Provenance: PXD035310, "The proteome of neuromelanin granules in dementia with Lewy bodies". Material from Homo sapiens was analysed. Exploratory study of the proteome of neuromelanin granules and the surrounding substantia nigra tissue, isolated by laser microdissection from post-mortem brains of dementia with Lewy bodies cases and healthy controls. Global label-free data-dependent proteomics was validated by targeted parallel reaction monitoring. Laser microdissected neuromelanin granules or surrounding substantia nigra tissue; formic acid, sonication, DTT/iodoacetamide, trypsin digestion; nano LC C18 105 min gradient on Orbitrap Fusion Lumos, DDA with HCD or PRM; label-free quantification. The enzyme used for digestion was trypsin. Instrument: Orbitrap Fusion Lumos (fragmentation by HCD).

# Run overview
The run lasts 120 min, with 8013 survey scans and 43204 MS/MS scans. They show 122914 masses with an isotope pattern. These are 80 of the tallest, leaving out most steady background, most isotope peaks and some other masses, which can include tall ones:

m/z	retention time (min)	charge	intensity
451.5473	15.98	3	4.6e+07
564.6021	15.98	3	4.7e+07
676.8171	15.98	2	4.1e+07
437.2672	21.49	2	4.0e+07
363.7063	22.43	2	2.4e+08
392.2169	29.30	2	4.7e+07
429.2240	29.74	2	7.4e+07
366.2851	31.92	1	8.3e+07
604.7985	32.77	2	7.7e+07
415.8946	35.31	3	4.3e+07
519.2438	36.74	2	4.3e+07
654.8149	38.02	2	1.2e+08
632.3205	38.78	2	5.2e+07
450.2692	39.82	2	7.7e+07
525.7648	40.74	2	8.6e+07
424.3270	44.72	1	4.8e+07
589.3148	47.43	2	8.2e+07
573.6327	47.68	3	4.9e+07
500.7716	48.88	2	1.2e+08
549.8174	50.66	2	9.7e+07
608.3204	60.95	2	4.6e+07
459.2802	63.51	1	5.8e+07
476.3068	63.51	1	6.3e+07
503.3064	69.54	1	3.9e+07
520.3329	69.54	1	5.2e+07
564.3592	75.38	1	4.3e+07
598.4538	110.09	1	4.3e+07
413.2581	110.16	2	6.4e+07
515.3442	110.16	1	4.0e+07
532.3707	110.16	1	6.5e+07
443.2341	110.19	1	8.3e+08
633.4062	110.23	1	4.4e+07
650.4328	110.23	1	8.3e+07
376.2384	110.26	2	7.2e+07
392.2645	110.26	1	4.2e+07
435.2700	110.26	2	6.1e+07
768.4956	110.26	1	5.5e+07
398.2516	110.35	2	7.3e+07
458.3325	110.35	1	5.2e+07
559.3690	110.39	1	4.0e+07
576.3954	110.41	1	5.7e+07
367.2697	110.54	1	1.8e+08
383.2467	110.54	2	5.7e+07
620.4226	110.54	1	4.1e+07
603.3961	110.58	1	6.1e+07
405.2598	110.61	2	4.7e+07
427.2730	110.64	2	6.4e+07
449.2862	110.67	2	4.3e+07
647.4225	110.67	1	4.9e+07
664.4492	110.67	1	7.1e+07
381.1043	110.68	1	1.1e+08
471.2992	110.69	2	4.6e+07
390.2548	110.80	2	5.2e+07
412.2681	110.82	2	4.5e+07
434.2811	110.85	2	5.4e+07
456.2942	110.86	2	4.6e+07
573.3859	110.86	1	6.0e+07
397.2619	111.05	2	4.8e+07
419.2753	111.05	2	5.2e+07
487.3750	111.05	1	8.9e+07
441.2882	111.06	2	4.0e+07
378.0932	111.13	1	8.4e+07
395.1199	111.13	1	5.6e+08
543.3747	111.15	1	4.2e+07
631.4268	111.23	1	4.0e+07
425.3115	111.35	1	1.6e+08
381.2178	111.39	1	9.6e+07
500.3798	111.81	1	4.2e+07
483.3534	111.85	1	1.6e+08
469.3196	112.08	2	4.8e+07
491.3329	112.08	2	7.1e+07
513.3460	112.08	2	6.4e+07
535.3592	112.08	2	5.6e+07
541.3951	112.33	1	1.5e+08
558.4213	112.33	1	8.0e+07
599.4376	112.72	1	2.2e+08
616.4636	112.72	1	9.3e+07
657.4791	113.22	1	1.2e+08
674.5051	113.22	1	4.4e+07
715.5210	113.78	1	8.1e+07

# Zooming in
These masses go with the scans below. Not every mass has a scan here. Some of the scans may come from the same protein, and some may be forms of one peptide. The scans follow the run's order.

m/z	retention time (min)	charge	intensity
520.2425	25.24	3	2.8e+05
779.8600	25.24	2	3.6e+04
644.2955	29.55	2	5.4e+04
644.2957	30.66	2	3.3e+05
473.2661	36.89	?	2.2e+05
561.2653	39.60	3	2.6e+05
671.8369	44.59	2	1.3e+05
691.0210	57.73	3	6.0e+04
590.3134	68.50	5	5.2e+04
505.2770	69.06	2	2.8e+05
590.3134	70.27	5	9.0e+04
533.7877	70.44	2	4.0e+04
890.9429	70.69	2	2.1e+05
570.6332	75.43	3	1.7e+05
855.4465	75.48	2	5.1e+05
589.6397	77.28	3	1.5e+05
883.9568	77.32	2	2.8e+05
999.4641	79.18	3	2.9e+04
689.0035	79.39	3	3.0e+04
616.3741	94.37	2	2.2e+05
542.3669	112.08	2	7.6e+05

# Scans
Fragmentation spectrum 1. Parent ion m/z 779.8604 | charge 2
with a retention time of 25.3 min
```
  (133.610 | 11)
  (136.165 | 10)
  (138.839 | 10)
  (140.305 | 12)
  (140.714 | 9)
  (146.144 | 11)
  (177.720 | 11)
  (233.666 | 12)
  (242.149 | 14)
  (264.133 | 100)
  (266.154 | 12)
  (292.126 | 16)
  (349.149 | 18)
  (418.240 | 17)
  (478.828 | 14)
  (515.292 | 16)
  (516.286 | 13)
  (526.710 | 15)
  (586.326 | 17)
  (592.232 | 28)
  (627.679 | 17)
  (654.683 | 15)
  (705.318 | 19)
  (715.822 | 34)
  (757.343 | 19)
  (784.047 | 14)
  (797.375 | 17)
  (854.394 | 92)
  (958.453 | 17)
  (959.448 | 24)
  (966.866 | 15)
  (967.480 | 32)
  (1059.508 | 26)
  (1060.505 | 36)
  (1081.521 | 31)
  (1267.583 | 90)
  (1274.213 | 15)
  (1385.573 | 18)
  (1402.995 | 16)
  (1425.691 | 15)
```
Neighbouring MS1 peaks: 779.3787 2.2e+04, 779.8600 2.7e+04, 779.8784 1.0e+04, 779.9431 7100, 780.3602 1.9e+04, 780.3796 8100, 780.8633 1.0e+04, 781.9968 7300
Fragment ions:
y3	418.240
y6	797.375
y7	854.394
y8	967.480
y9	1081.521
y11	1267.583
y12(2+)	715.822
b2	292.126
b3	349.149
b5	592.232
b6	705.318
a2	264.133
Possible identities:
- [Carbamidomethyl]-AYGENIGYSEKDR (85%)
- anything else (15%)

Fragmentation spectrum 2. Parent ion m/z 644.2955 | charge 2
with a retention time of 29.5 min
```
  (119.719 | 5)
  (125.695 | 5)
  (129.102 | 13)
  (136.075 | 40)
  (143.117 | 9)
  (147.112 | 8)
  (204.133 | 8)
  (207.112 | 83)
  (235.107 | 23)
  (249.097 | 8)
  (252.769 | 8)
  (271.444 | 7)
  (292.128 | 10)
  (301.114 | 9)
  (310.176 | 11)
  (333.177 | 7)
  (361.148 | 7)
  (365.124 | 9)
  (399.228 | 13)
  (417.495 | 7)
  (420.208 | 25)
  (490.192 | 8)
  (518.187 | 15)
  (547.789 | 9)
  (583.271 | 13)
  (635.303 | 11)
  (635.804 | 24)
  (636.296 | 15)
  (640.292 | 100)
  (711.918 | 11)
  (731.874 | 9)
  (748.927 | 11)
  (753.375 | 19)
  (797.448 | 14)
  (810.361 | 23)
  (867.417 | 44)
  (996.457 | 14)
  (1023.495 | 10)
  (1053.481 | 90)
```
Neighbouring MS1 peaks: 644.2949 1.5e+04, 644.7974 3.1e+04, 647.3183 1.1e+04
Compared with scan 1, this peptide measures about 271.13 Da lighter. Moved by the same mass: scan 1's y3 to 147.112 (y1 here), y7 to 583.271 (y4 here), y11 to 996.457 (y8 here).
Fragment ions:
y1	147.112
y2	333.177
y3	420.208
y4	583.271
y5	640.292
y6	753.375
y7	867.417
y8	996.457
y9	1053.481
b2	235.107
b3	292.128
y1-H2O	129.102
b5-NH3	518.187
a2	207.112
GEN internal	301.114
immonium Y	136.075
Possible identities:
- AYGENIGYSE[Carbamidomethyl]K (75%)
- anything else (25%)

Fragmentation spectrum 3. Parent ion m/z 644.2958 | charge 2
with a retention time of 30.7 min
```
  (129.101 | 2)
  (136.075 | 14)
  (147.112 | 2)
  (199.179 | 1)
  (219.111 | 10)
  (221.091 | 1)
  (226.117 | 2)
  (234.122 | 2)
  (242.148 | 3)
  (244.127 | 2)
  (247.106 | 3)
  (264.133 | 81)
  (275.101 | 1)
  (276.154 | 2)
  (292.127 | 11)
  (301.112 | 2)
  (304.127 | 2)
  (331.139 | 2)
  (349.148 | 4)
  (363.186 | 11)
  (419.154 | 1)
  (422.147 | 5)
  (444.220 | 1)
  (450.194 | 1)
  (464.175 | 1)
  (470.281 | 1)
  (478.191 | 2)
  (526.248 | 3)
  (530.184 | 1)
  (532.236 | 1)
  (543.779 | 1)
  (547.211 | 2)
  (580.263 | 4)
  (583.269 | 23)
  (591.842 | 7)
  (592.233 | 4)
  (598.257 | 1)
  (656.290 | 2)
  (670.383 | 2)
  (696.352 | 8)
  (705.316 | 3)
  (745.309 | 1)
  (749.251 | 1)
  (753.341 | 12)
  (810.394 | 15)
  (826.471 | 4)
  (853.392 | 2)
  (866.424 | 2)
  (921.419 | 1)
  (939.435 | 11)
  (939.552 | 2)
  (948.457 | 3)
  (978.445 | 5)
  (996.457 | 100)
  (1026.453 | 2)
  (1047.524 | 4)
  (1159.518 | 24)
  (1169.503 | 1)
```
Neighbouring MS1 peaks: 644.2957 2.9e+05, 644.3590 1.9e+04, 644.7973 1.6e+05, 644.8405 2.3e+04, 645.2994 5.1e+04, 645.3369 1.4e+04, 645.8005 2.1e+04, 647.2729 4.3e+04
Relative to scan 1, this peptide measures about 271.13 Da lighter. The peaks in common include scan 1's b2, b3, b5 and b6. Shifted by that mass: scan 1's y3 to 147.112 (y1 here), y6 to 526.248 (y4 here), y7 to 583.269 (y5 here), y8 to 696.352 (y6 here), y9 to 810.394 (y7 here).
Fragment ions:
y1	147.112
y2	276.154
y3	363.186
y4	526.248
y5	583.269
y6	696.352
y7	810.394
y8	939.435
y9	996.457
y10	1159.518
y10(2+)	580.263
b2	292.127
b3	349.148
b4	478.191
b5	592.233
b6	705.316
y1-H2O	129.101
y8-H2O	921.419
y9-H2O	978.445
b3-H2O	331.139
b7-NH3	745.309
a2	264.133
a4	450.194
YG internal	221.091
GEN internal	301.112
YGEN internal	464.175
immonium Y	136.075
Possible identities:
- [Carbamidomethyl]-AYGENIGYSEK (60%)
- anything else (40%)

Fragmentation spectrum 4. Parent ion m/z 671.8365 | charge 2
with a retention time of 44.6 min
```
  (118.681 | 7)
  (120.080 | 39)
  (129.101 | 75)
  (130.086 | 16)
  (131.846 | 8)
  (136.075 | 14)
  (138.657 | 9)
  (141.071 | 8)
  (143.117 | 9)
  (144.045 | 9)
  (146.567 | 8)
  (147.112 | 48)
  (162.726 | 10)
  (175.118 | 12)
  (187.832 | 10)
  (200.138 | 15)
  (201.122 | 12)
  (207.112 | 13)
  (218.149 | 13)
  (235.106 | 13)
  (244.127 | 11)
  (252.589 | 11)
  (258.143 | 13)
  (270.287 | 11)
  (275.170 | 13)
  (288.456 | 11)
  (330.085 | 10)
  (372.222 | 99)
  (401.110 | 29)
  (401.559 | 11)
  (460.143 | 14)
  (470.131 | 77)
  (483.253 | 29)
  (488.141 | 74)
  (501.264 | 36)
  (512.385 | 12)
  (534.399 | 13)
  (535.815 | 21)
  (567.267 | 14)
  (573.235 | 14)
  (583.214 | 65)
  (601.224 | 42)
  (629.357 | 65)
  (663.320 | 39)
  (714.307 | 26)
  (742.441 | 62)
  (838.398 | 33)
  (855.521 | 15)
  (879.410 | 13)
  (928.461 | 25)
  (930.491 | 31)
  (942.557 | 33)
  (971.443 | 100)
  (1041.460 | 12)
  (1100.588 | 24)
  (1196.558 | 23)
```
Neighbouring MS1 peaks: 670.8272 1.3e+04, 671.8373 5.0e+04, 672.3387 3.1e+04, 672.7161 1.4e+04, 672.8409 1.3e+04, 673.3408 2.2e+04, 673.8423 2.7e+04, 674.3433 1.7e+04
Fragment ions:
y1	147.112
y2	275.170
y3	372.222
y4	501.264
y5	629.357
y6	742.441
y7	855.521
y8	942.557
b3	401.110
b4	488.141
b5	601.224
b6	714.307
b8	971.443
b10	1196.558
y1-H2O	129.101
y1-NH3	130.086
y2-NH3	258.143
y4-H2O	483.253
b4-H2O	470.131
b5-H2O	583.214
a4	460.143
p-NH3(2+)	663.320
SL internal	201.122
Possible identities:
- C[Carbamidomethyl]EQ[Ammonia-loss]SLLKEPQK (60%)
- anything else (40%)

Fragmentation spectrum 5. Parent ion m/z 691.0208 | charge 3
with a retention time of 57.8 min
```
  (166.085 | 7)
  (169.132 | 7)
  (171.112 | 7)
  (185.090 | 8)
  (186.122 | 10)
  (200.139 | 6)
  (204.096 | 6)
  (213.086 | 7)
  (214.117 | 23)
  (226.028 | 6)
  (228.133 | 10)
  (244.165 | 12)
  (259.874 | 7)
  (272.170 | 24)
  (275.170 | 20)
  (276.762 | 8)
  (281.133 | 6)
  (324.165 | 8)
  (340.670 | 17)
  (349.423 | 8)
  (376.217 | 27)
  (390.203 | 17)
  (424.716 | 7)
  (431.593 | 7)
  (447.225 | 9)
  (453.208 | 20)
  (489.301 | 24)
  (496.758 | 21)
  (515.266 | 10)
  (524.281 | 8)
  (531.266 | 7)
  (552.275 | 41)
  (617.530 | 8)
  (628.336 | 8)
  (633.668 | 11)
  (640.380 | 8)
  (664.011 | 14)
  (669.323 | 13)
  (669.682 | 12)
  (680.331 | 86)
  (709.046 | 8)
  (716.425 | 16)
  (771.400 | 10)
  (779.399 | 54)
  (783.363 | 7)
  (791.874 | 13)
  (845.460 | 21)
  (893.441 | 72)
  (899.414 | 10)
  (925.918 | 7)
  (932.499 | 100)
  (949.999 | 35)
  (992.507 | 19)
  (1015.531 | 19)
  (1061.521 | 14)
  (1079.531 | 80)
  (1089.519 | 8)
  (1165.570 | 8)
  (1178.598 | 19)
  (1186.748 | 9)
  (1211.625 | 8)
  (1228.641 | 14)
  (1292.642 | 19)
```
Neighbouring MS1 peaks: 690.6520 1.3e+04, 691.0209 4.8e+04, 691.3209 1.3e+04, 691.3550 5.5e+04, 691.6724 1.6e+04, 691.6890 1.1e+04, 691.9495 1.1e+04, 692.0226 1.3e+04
Fragment ions:
y3	275.170
y4	376.217
y5	489.301
y7	716.425
y8	845.460
y9	932.499
y10	1079.531
y11	1178.598
y12	1292.642
b3	324.165
b4	453.208
b5	552.275
b6	680.331
b6(2+)	340.670
b7	779.399
b7(2+)	390.203
b8	893.441
b8(2+)	447.225
b9	992.507
b9(2+)	496.758
b14(2+)	791.874
y2-H2O	200.139
y10-CH4SO	1015.531
y10-H2O	1061.521
y10-H2O(2+)	531.266
y12-CH4SO	1228.641
b14-NH3(2+)	783.363
a5	524.281
p-CH4SO(3+)	669.682
VN-CO internal	186.122
VN internal	214.117
VQ internal	228.133
Possible identities:
- HSVEVQVNVM[Oxidation]SENILTGAK (99%)

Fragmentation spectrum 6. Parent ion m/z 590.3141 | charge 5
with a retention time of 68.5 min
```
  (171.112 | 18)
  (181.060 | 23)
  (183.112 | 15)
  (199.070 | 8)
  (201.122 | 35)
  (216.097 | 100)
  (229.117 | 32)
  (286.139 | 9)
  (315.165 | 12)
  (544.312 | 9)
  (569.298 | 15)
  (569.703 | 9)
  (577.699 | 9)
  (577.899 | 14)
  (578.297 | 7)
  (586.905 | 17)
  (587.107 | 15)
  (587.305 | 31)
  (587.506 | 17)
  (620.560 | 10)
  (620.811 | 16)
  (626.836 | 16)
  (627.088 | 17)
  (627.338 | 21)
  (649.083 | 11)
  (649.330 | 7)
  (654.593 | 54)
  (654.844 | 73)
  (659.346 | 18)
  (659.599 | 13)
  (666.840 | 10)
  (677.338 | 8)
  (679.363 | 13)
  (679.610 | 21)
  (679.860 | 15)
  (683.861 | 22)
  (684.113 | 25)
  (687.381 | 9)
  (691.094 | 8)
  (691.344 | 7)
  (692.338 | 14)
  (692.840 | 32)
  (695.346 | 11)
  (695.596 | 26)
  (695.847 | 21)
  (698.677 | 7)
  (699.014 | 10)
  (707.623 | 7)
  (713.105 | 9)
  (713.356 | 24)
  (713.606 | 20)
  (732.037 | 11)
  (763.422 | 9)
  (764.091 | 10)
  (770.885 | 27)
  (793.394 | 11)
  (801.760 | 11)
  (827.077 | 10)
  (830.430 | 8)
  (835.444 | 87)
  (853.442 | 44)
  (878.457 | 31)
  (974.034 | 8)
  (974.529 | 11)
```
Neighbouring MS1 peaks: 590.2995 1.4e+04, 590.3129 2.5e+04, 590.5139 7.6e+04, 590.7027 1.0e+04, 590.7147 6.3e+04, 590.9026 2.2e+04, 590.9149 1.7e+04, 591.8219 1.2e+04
Fragment ions:
y11(2+)	677.338
y15(2+)	853.442
y15(3+)	569.298
y17(2+)	974.034
y18(3+)	687.381
y20(3+)	763.422
y21(3+)	801.760
y22(3+)	835.444
y23(3+)	878.457
b2	216.097
b3	315.165
b2-NH3	199.070
p-NH3(5+)	586.905
p-NH3(5+)+i	587.107
p-NH3(5+)+2i	587.305
p-NH3(5+)+3i	587.506
y17(2+)+i	974.529
Possible identities:
- SQVETDDLILKPGVVH[Carbamidomethyl]VIDVDRGEEK (15%)
- SQVETDDLILKPGVVHVIDVDRGE[Carbamidomethyl]EK (5%)
- SQVETDDLILKPGVVHVIDVD[Carbamidomethyl]RGEEK (5%)
- anything else (75%)
Too few site-determining ions to place the modification firmly.

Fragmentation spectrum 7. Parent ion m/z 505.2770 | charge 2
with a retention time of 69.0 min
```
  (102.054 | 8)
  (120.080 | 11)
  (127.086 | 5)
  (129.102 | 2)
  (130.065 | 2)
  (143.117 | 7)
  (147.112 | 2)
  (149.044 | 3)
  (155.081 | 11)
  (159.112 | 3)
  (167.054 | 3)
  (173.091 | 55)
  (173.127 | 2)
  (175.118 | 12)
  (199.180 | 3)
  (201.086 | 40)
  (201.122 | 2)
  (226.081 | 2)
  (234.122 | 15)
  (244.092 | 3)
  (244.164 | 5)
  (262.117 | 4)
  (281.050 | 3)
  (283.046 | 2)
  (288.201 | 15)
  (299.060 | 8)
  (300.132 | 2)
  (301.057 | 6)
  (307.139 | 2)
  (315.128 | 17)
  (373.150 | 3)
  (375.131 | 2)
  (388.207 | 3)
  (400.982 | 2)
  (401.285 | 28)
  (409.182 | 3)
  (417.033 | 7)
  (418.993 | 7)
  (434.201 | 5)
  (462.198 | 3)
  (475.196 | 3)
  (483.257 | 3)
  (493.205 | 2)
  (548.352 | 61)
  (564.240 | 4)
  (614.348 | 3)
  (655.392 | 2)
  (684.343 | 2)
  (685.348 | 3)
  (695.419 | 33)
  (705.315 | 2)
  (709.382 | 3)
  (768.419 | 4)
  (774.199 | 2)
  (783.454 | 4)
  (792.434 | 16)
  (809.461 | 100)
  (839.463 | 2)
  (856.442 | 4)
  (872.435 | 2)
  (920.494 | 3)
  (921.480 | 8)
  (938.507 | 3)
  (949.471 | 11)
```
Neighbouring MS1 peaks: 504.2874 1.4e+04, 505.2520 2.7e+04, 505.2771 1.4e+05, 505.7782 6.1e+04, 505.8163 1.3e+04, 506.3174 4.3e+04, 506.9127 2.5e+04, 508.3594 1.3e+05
Fragment ions:
y1	175.118
y2	288.201
y3	401.285
y4	548.352
y5	695.419
y6	809.461
y7	938.507
b2	201.086
b3	315.128
b4	462.198
y6-NH3	792.434
y7-H2O	920.494
y7-NH3	921.480
b6-NH3	705.315
a2	173.091
a4	434.201
EN-H2O internal	226.081
NF-CO internal	234.122
EN internal	244.092
NF internal	262.117
NFF internal	409.182
immonium E	102.054
immonium F	120.080
Possible identities:
- AENFFILR (99%)

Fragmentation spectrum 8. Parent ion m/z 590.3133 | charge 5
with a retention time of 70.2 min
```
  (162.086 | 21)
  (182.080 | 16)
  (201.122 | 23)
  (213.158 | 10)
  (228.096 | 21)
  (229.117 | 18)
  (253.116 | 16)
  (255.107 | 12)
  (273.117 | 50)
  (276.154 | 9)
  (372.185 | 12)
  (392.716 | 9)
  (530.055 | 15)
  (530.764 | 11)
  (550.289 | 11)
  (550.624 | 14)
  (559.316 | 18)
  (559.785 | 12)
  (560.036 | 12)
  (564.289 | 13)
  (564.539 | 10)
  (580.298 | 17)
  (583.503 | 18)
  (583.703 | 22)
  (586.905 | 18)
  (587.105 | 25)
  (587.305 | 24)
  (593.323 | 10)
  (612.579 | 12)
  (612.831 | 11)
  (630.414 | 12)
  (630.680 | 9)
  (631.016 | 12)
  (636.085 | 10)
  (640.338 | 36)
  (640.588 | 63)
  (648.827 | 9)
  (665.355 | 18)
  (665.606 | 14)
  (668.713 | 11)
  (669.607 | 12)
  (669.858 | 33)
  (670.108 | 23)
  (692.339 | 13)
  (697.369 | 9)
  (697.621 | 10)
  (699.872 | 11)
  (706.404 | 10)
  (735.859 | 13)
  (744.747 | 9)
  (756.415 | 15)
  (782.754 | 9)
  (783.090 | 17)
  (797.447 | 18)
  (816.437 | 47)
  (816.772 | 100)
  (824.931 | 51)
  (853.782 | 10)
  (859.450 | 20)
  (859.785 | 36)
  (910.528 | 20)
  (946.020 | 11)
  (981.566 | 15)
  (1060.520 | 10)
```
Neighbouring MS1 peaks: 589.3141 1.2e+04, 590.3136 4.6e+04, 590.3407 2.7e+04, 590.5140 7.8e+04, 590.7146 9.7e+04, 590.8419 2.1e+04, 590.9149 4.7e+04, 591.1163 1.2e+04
Fragment ions:
y2	276.154
y9	1060.520
y9(2+)	530.764
y10(2+)	580.298
y11(2+)	648.827
y15(2+)	824.931
y15(3+)	550.289
y17(3+)	630.680
y21(3+)	782.754
y22(3+)	816.437
y23(3+)	859.450
b2	273.117
b3	372.185
b2-H2O	255.107
p-NH3(5+)	586.905
y15(3+)+i	550.624
p-NH3(5+)+i	587.105
p-NH3(5+)+2i	587.305
y17(3+)+i	631.016
y21(3+)+i	783.090
y22(3+)+i	816.772
y23(3+)+i	859.785
Possible identities:
- [Carbamidomethyl]-SQVETDDLILKPGVVHVIDVDRGEEK (35%)
- anything else (65%)

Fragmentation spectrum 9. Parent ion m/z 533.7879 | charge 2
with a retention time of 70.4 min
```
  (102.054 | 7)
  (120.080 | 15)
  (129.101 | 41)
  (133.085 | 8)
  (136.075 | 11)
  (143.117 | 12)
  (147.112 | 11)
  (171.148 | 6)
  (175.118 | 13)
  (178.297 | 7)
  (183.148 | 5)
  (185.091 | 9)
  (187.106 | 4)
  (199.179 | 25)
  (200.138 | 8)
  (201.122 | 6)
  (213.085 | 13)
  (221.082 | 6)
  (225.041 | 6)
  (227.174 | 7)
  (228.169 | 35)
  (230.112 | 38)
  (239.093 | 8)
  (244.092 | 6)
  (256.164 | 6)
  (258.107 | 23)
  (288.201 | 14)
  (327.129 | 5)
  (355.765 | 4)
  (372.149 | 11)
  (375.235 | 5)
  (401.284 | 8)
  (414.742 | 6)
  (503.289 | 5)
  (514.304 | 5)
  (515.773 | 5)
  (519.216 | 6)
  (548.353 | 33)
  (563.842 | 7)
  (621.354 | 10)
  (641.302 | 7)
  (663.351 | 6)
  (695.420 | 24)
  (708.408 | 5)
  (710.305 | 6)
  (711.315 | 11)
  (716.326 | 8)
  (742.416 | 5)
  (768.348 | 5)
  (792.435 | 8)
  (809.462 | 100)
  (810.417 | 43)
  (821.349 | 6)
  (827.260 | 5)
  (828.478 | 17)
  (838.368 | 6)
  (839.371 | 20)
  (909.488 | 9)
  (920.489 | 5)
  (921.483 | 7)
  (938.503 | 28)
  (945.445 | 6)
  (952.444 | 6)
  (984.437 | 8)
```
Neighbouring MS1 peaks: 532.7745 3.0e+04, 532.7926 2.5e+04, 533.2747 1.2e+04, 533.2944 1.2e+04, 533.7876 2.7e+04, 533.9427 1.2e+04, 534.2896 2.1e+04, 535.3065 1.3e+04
Against scan 7, this peptide measures about 57.02 Da heavier. Shared peaks include scan 7's y1, y2, y3, y4, y5, y6 and y7. Moved by the same mass: that scan's b2 to 258.107, b3 to 372.149, b4 to 519.216.
Fragment ions:
y1	175.118
y2	288.201
y3	401.284
y4	548.353
y5	695.420
y6	809.462
y7	938.503
b2	258.107
b3	372.149
b4	519.216
y6-NH3	792.435
y7-H2O	920.489
y7-NH3	921.483
a2	230.112
IL-CO internal	199.179
IL internal	227.174
EN internal	244.092
immonium E	102.054
immonium F	120.080
Possible identities:
- [Carbamidomethyl]-AENFFILR (85%)
- anything else (15%)

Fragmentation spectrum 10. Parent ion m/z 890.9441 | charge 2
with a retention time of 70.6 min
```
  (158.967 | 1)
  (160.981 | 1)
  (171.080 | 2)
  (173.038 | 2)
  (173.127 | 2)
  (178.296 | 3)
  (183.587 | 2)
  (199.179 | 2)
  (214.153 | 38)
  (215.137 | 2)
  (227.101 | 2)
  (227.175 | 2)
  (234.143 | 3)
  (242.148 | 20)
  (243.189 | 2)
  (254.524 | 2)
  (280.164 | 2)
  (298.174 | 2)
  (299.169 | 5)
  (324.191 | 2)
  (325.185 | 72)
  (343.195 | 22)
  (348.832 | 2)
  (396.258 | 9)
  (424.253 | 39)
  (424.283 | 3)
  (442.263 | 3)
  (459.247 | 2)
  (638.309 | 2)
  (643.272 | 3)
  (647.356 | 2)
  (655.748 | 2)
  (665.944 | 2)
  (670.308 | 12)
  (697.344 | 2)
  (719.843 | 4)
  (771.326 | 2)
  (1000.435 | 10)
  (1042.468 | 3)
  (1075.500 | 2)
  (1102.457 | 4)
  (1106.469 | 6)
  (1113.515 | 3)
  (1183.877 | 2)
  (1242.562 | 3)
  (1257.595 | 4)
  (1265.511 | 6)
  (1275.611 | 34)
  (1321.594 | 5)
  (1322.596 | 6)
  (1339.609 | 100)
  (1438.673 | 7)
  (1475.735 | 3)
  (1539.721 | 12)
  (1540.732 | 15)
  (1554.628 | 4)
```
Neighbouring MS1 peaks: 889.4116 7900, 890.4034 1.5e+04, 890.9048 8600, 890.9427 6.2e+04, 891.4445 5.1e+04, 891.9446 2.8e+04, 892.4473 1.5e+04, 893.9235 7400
Fragment ions:
y2	234.143
y5	643.272
y6	771.326
y8	1000.435
y9	1113.515
y10	1242.562
y11	1339.609
y11(2+)	670.308
y12	1438.673
y12(2+)	719.843
y13	1539.721
b2	242.148
b3	343.195
b4	442.263
y11-CH4SO	1275.611
y11-H2O	1321.594
y11-CH4SO(2+)	638.309
y13-CH4SO	1475.735
b3-H2O	325.185
b4-H2O	424.253
a2	214.153
LT internal	215.137
PE internal	227.101
TVP-H2O internal	280.164
TVP internal	298.174
PELTQQ internal	697.344
y11-H2O+i	1322.596
y13+i	1540.732
Possible identities:
- [Carbamidomethyl]-ALTVPELTQQM[Oxidation]FDSK (70%)
- anything else (30%)

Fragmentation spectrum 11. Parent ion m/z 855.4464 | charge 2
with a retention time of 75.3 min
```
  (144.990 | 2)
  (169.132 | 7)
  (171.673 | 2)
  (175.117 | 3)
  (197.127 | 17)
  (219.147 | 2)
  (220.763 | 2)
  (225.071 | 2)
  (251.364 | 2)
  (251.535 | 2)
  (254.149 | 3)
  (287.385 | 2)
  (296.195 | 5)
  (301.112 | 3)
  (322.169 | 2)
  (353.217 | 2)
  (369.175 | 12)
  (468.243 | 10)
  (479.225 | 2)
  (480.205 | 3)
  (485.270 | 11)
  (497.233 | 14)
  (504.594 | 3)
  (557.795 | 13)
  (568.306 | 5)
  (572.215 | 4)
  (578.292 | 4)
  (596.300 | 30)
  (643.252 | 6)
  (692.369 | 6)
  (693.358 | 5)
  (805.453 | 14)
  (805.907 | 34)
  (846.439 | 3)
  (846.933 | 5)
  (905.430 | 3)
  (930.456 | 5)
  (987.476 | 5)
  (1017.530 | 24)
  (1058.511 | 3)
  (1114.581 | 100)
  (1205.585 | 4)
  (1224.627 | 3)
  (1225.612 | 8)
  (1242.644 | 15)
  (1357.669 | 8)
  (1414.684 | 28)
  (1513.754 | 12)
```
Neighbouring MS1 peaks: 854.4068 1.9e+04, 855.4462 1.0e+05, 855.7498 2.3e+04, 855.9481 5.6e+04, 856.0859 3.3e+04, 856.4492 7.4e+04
Fragment ions:
y1	175.117
y5	692.369
y6	805.453
y8	1017.530
y9	1114.581
y9(2+)	557.795
y10	1242.644
y11	1357.669
y12	1414.684
y13	1513.754
y14(2+)	805.907
b2	197.127
b3	296.195
b4	353.217
b5	468.243
b6	596.300
b7	693.358
b9	905.430
y10-H2O	1224.627
y10-NH3	1225.612
b6-H2O	578.292
a2	169.132
a6	568.306
p-H2O(2+)	846.439
p-NH3(2+)	846.933
PVG internal	254.149
GDQ internal	301.112
PVGD internal	369.175
PVGDQ internal	497.233
Possible identities:
- VPVGDQPPDIEFQIR (99%)
Likely also present: QYLVFHDGDSVVFAGPAGNSVETR (3+), giving y9 930.456, y10 987.476, y11 1058.511, y12 1205.585

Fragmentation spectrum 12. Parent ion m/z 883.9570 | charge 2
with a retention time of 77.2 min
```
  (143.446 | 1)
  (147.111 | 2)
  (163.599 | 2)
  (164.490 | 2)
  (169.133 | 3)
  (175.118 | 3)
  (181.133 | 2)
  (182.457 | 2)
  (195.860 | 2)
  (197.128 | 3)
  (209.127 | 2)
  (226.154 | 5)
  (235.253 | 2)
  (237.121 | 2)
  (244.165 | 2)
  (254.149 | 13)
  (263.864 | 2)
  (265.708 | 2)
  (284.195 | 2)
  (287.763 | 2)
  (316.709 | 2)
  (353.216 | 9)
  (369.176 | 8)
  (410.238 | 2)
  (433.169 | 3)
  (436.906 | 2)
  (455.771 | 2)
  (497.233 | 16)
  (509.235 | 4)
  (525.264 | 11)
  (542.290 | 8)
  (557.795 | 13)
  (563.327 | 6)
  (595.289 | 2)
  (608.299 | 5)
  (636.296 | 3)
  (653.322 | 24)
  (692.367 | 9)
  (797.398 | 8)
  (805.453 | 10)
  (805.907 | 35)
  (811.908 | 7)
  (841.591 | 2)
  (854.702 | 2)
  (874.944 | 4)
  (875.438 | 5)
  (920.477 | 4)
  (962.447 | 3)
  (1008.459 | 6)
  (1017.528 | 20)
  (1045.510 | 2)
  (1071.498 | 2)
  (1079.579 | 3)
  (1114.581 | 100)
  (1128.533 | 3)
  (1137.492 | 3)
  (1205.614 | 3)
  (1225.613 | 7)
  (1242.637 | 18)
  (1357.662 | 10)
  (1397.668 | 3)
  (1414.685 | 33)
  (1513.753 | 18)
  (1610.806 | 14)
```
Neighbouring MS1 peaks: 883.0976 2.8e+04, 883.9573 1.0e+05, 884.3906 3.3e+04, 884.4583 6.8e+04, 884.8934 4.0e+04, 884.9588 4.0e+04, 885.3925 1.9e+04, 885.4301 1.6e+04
Against scan 11, this peptide measures about 57.02 Da heavier. The peaks in common include that scan's y8, y9, y9(2+), y10, y11, y12, y13 and y14(2+). Shifted by that mass: scan 11's b2 to 254.149, b3 to 353.216, b4 to 410.238, b5 to 525.264, b6 to 653.322.
Fragment ions:
y1	175.118
y4	563.327
y5	692.367
y6	805.453
y7	920.477
y8	1017.528
y9	1114.581
y9(2+)	557.795
y10	1242.637
y11	1357.662
y12	1414.685
y13	1513.753
y14	1610.806
y14(2+)	805.907
b2	254.149
b3	353.216
b4	410.238
b5	525.264
b6	653.322
b9	962.447
y10-NH3	1225.613
y12-NH3	1397.668
y14-NH3(2+)	797.398
b6-NH3	636.296
a2	226.154
p-H2O(2+)	874.944
p-NH3(2+)	875.438
PV-CO internal	169.133
PV internal	197.128
PVGD internal	369.176
PVGDQ internal	497.233
Possible identities:
- [Carbamidomethyl]-VPVGDQPPDIEFQIR (80%)
- anything else (20%)

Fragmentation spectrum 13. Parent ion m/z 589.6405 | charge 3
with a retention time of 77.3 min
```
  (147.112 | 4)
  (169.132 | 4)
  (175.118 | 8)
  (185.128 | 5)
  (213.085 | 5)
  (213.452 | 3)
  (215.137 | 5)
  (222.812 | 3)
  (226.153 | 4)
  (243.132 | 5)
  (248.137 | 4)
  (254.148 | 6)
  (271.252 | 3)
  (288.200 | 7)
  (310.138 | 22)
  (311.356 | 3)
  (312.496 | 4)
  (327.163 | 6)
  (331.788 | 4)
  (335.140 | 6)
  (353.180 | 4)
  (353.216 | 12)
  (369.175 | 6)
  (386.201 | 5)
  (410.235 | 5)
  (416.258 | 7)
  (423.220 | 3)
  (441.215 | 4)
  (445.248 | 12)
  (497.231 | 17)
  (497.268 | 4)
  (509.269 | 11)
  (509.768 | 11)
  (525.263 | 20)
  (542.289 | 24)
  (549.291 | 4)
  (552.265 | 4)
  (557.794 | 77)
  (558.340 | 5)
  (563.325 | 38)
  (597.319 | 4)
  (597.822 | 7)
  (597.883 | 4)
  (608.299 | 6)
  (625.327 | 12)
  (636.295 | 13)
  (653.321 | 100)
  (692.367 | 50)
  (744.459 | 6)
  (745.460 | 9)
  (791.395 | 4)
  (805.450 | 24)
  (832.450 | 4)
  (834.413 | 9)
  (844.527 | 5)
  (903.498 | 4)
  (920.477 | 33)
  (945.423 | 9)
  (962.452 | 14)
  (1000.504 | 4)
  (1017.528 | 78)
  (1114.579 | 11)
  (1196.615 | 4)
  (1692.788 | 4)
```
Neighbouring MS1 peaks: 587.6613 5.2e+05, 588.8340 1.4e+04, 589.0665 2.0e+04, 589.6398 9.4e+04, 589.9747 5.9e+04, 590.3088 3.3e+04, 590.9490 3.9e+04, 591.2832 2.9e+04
Fragment ions: -
Possible identities: unidentified

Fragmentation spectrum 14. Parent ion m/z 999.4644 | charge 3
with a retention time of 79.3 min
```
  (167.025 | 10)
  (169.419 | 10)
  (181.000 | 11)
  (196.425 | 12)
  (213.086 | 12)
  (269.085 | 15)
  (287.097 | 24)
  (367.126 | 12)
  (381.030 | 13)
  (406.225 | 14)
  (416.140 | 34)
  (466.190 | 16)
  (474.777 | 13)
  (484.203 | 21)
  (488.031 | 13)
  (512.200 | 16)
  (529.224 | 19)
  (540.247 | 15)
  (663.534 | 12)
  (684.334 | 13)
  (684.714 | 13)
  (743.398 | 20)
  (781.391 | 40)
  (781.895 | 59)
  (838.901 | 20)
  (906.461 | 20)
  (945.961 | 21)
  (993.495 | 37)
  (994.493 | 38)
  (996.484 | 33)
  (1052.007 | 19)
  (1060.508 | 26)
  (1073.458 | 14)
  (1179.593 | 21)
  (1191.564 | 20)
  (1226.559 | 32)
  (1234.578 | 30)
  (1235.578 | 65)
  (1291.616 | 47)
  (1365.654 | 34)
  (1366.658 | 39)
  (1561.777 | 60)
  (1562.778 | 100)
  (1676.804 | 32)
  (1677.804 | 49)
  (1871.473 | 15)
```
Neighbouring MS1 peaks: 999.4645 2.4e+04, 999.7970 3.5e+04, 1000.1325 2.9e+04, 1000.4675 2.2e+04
Fragment ions:
y4	406.225
y7	743.398
y8	906.461
y9	993.495
y11	1179.593
y13	1365.654
y15	1561.777
y15(2+)	781.391
y16	1676.804
y16(2+)	838.901
y23(2+)	1234.578
b3	287.097
b4	416.140
b5	529.224
y12-NH3	1291.616
b3-H2O	269.085
b5-NH3	512.200
y15(2+)+i	781.895
y9+i	994.493
y13+i	1366.658
y15+i	1562.778
y16+i	1677.804
Possible identities:
- N[Deamidated]GNELSDFQTNVDPVGESVSYSIHSTAK (50%)
- NGN[Deamidated]ELSDFQTNVDPVGESVSYSIHSTAK (40%)
Too few site-determining ions to place the modification firmly.

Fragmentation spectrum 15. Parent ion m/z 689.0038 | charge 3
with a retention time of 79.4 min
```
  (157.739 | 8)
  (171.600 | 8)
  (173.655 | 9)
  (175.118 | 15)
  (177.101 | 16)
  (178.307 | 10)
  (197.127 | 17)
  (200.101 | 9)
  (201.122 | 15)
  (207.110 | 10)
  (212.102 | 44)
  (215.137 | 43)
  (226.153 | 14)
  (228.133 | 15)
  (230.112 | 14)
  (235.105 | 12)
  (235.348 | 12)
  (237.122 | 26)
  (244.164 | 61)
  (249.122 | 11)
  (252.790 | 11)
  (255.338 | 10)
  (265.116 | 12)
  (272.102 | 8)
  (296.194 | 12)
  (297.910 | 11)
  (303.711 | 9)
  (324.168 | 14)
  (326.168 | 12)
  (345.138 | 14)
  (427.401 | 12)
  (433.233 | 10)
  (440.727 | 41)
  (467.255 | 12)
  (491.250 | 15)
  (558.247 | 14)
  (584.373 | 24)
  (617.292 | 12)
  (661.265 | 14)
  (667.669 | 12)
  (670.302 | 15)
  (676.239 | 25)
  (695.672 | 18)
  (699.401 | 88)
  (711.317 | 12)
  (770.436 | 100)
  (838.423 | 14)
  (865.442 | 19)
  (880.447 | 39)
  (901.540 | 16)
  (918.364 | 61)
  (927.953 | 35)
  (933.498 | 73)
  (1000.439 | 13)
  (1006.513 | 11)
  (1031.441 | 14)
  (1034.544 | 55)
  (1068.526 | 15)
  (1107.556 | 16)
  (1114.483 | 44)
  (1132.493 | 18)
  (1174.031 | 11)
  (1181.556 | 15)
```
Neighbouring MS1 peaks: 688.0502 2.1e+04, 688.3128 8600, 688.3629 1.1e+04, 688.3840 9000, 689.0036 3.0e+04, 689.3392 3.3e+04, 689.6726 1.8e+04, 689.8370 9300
Fragment ions:
y2	244.164
y5	584.373
y6	699.401
y7	770.436
y8	933.498
y8(2+)	467.255
y9	1034.544
b8	918.364
b9	1031.441
b10	1132.493
y2-H2O	226.153
b3-H2O	326.168
b6-H2O	670.302
b10-H2O	1114.483
a2	215.137
YA-CO internal	207.110
TQ-H2O internal	212.102
LN internal	228.133
TQ internal	230.112
YA internal	235.105
TY-CO internal	237.122
TY internal	265.116
TQD internal	345.138
Possible identities:
- EITQDTN[Deamidated]DITYADLNLPK (80%)
- EITQ[Deamidated]DTNDITYADLNLPK (10%)
Too few site-determining ions to place the modification firmly.

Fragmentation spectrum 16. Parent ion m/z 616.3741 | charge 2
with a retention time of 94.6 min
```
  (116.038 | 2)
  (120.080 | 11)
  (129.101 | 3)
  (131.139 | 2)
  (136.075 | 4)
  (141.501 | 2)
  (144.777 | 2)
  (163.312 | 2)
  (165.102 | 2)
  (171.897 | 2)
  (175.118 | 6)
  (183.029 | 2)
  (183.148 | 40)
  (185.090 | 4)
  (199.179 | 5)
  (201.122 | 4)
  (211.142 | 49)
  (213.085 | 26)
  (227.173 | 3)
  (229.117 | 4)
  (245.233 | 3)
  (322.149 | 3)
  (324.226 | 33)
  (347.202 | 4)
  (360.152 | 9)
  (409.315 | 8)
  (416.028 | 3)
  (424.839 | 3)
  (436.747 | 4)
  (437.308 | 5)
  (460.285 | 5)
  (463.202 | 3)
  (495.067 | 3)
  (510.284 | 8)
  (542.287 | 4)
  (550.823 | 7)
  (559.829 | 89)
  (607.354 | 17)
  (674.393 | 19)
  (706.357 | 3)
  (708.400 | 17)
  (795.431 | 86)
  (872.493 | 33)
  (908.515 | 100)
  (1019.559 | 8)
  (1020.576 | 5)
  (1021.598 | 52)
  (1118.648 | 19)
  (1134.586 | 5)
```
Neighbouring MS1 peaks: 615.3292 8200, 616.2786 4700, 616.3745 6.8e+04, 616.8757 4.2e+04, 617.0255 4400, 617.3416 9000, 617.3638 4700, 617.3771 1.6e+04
Fragment ions:
y1	175.118
y3	347.202
y4	460.285
y5	607.354
y6	708.400
y7	795.431
y8	908.515
y9	1021.598
y10	1118.648
y10(2+)	559.829
b2	211.142
b3	324.226
b4	437.308
y10-H2O(2+)	550.823
a2	183.148
a4	409.315
IL-CO internal	199.179
LS internal	201.122
IL internal	227.173
immonium F	120.080
Possible identities:
- IPILSTFLTAR (99%)

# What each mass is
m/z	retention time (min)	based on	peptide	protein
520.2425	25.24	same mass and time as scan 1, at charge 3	[Carbamidomethyl]-AYGENIGYSEKDR	ATP1B1
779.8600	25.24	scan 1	[Carbamidomethyl]-AYGENIGYSEKDR	ATP1B1
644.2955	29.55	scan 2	AYGENIGYSE[Carbamidomethyl]K (uncertain)	ATP1B1, if the peptide is right
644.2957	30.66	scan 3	[Carbamidomethyl]-AYGENIGYSEK (uncertain)	ATP1B1, if the peptide is right
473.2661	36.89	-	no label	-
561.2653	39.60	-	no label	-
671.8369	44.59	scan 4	C[Carbamidomethyl]EQ[Ammonia-loss]SLLKEPQK (uncertain)	NCDN, if the peptide is right
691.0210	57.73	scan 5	HSVEVQVNVM[Oxidation]SENILTGAK	ACOT7
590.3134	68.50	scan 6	SQVETDDLILKPGVVH[Carbamidomethyl]VIDVDRGEEK (only a guess)	AQP4, if the peptide is right
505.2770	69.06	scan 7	AENFFILR	ARPC4
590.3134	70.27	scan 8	[Carbamidomethyl]-SQVETDDLILKPGVVHVIDVDRGEEK (only a guess)	AQP4, if the peptide is right
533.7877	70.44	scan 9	[Carbamidomethyl]-AENFFILR	ARPC4
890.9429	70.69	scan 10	[Carbamidomethyl]-ALTVPELTQQM[Oxidation]FDSK (uncertain)	TUBB2A (or a close relative), if the peptide is right
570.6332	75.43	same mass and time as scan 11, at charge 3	VPVGDQPPDIEFQIR	DNM1
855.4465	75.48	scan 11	VPVGDQPPDIEFQIR	DNM1
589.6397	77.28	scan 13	no label	-
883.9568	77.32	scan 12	[Carbamidomethyl]-VPVGDQPPDIEFQIR (uncertain)	DNM1, if the peptide is right
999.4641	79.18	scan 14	N[Deamidated]GNELSDFQTNVDPVGESVSYSIHSTAK (site uncertain)	SIRPA
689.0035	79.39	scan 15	EITQDTN[Deamidated]DITYADLNLPK (site uncertain)	SIRPA
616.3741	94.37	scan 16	IPILSTFLTAR	NCDN
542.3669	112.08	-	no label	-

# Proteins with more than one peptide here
- Scans 14 and 15: 2 peptides of Tyrosine-protein phosphatase non-receptor type substrate 1 (SIRPA, P78324). These scans cover residues 187-214 and 419-436 of its 504 residues.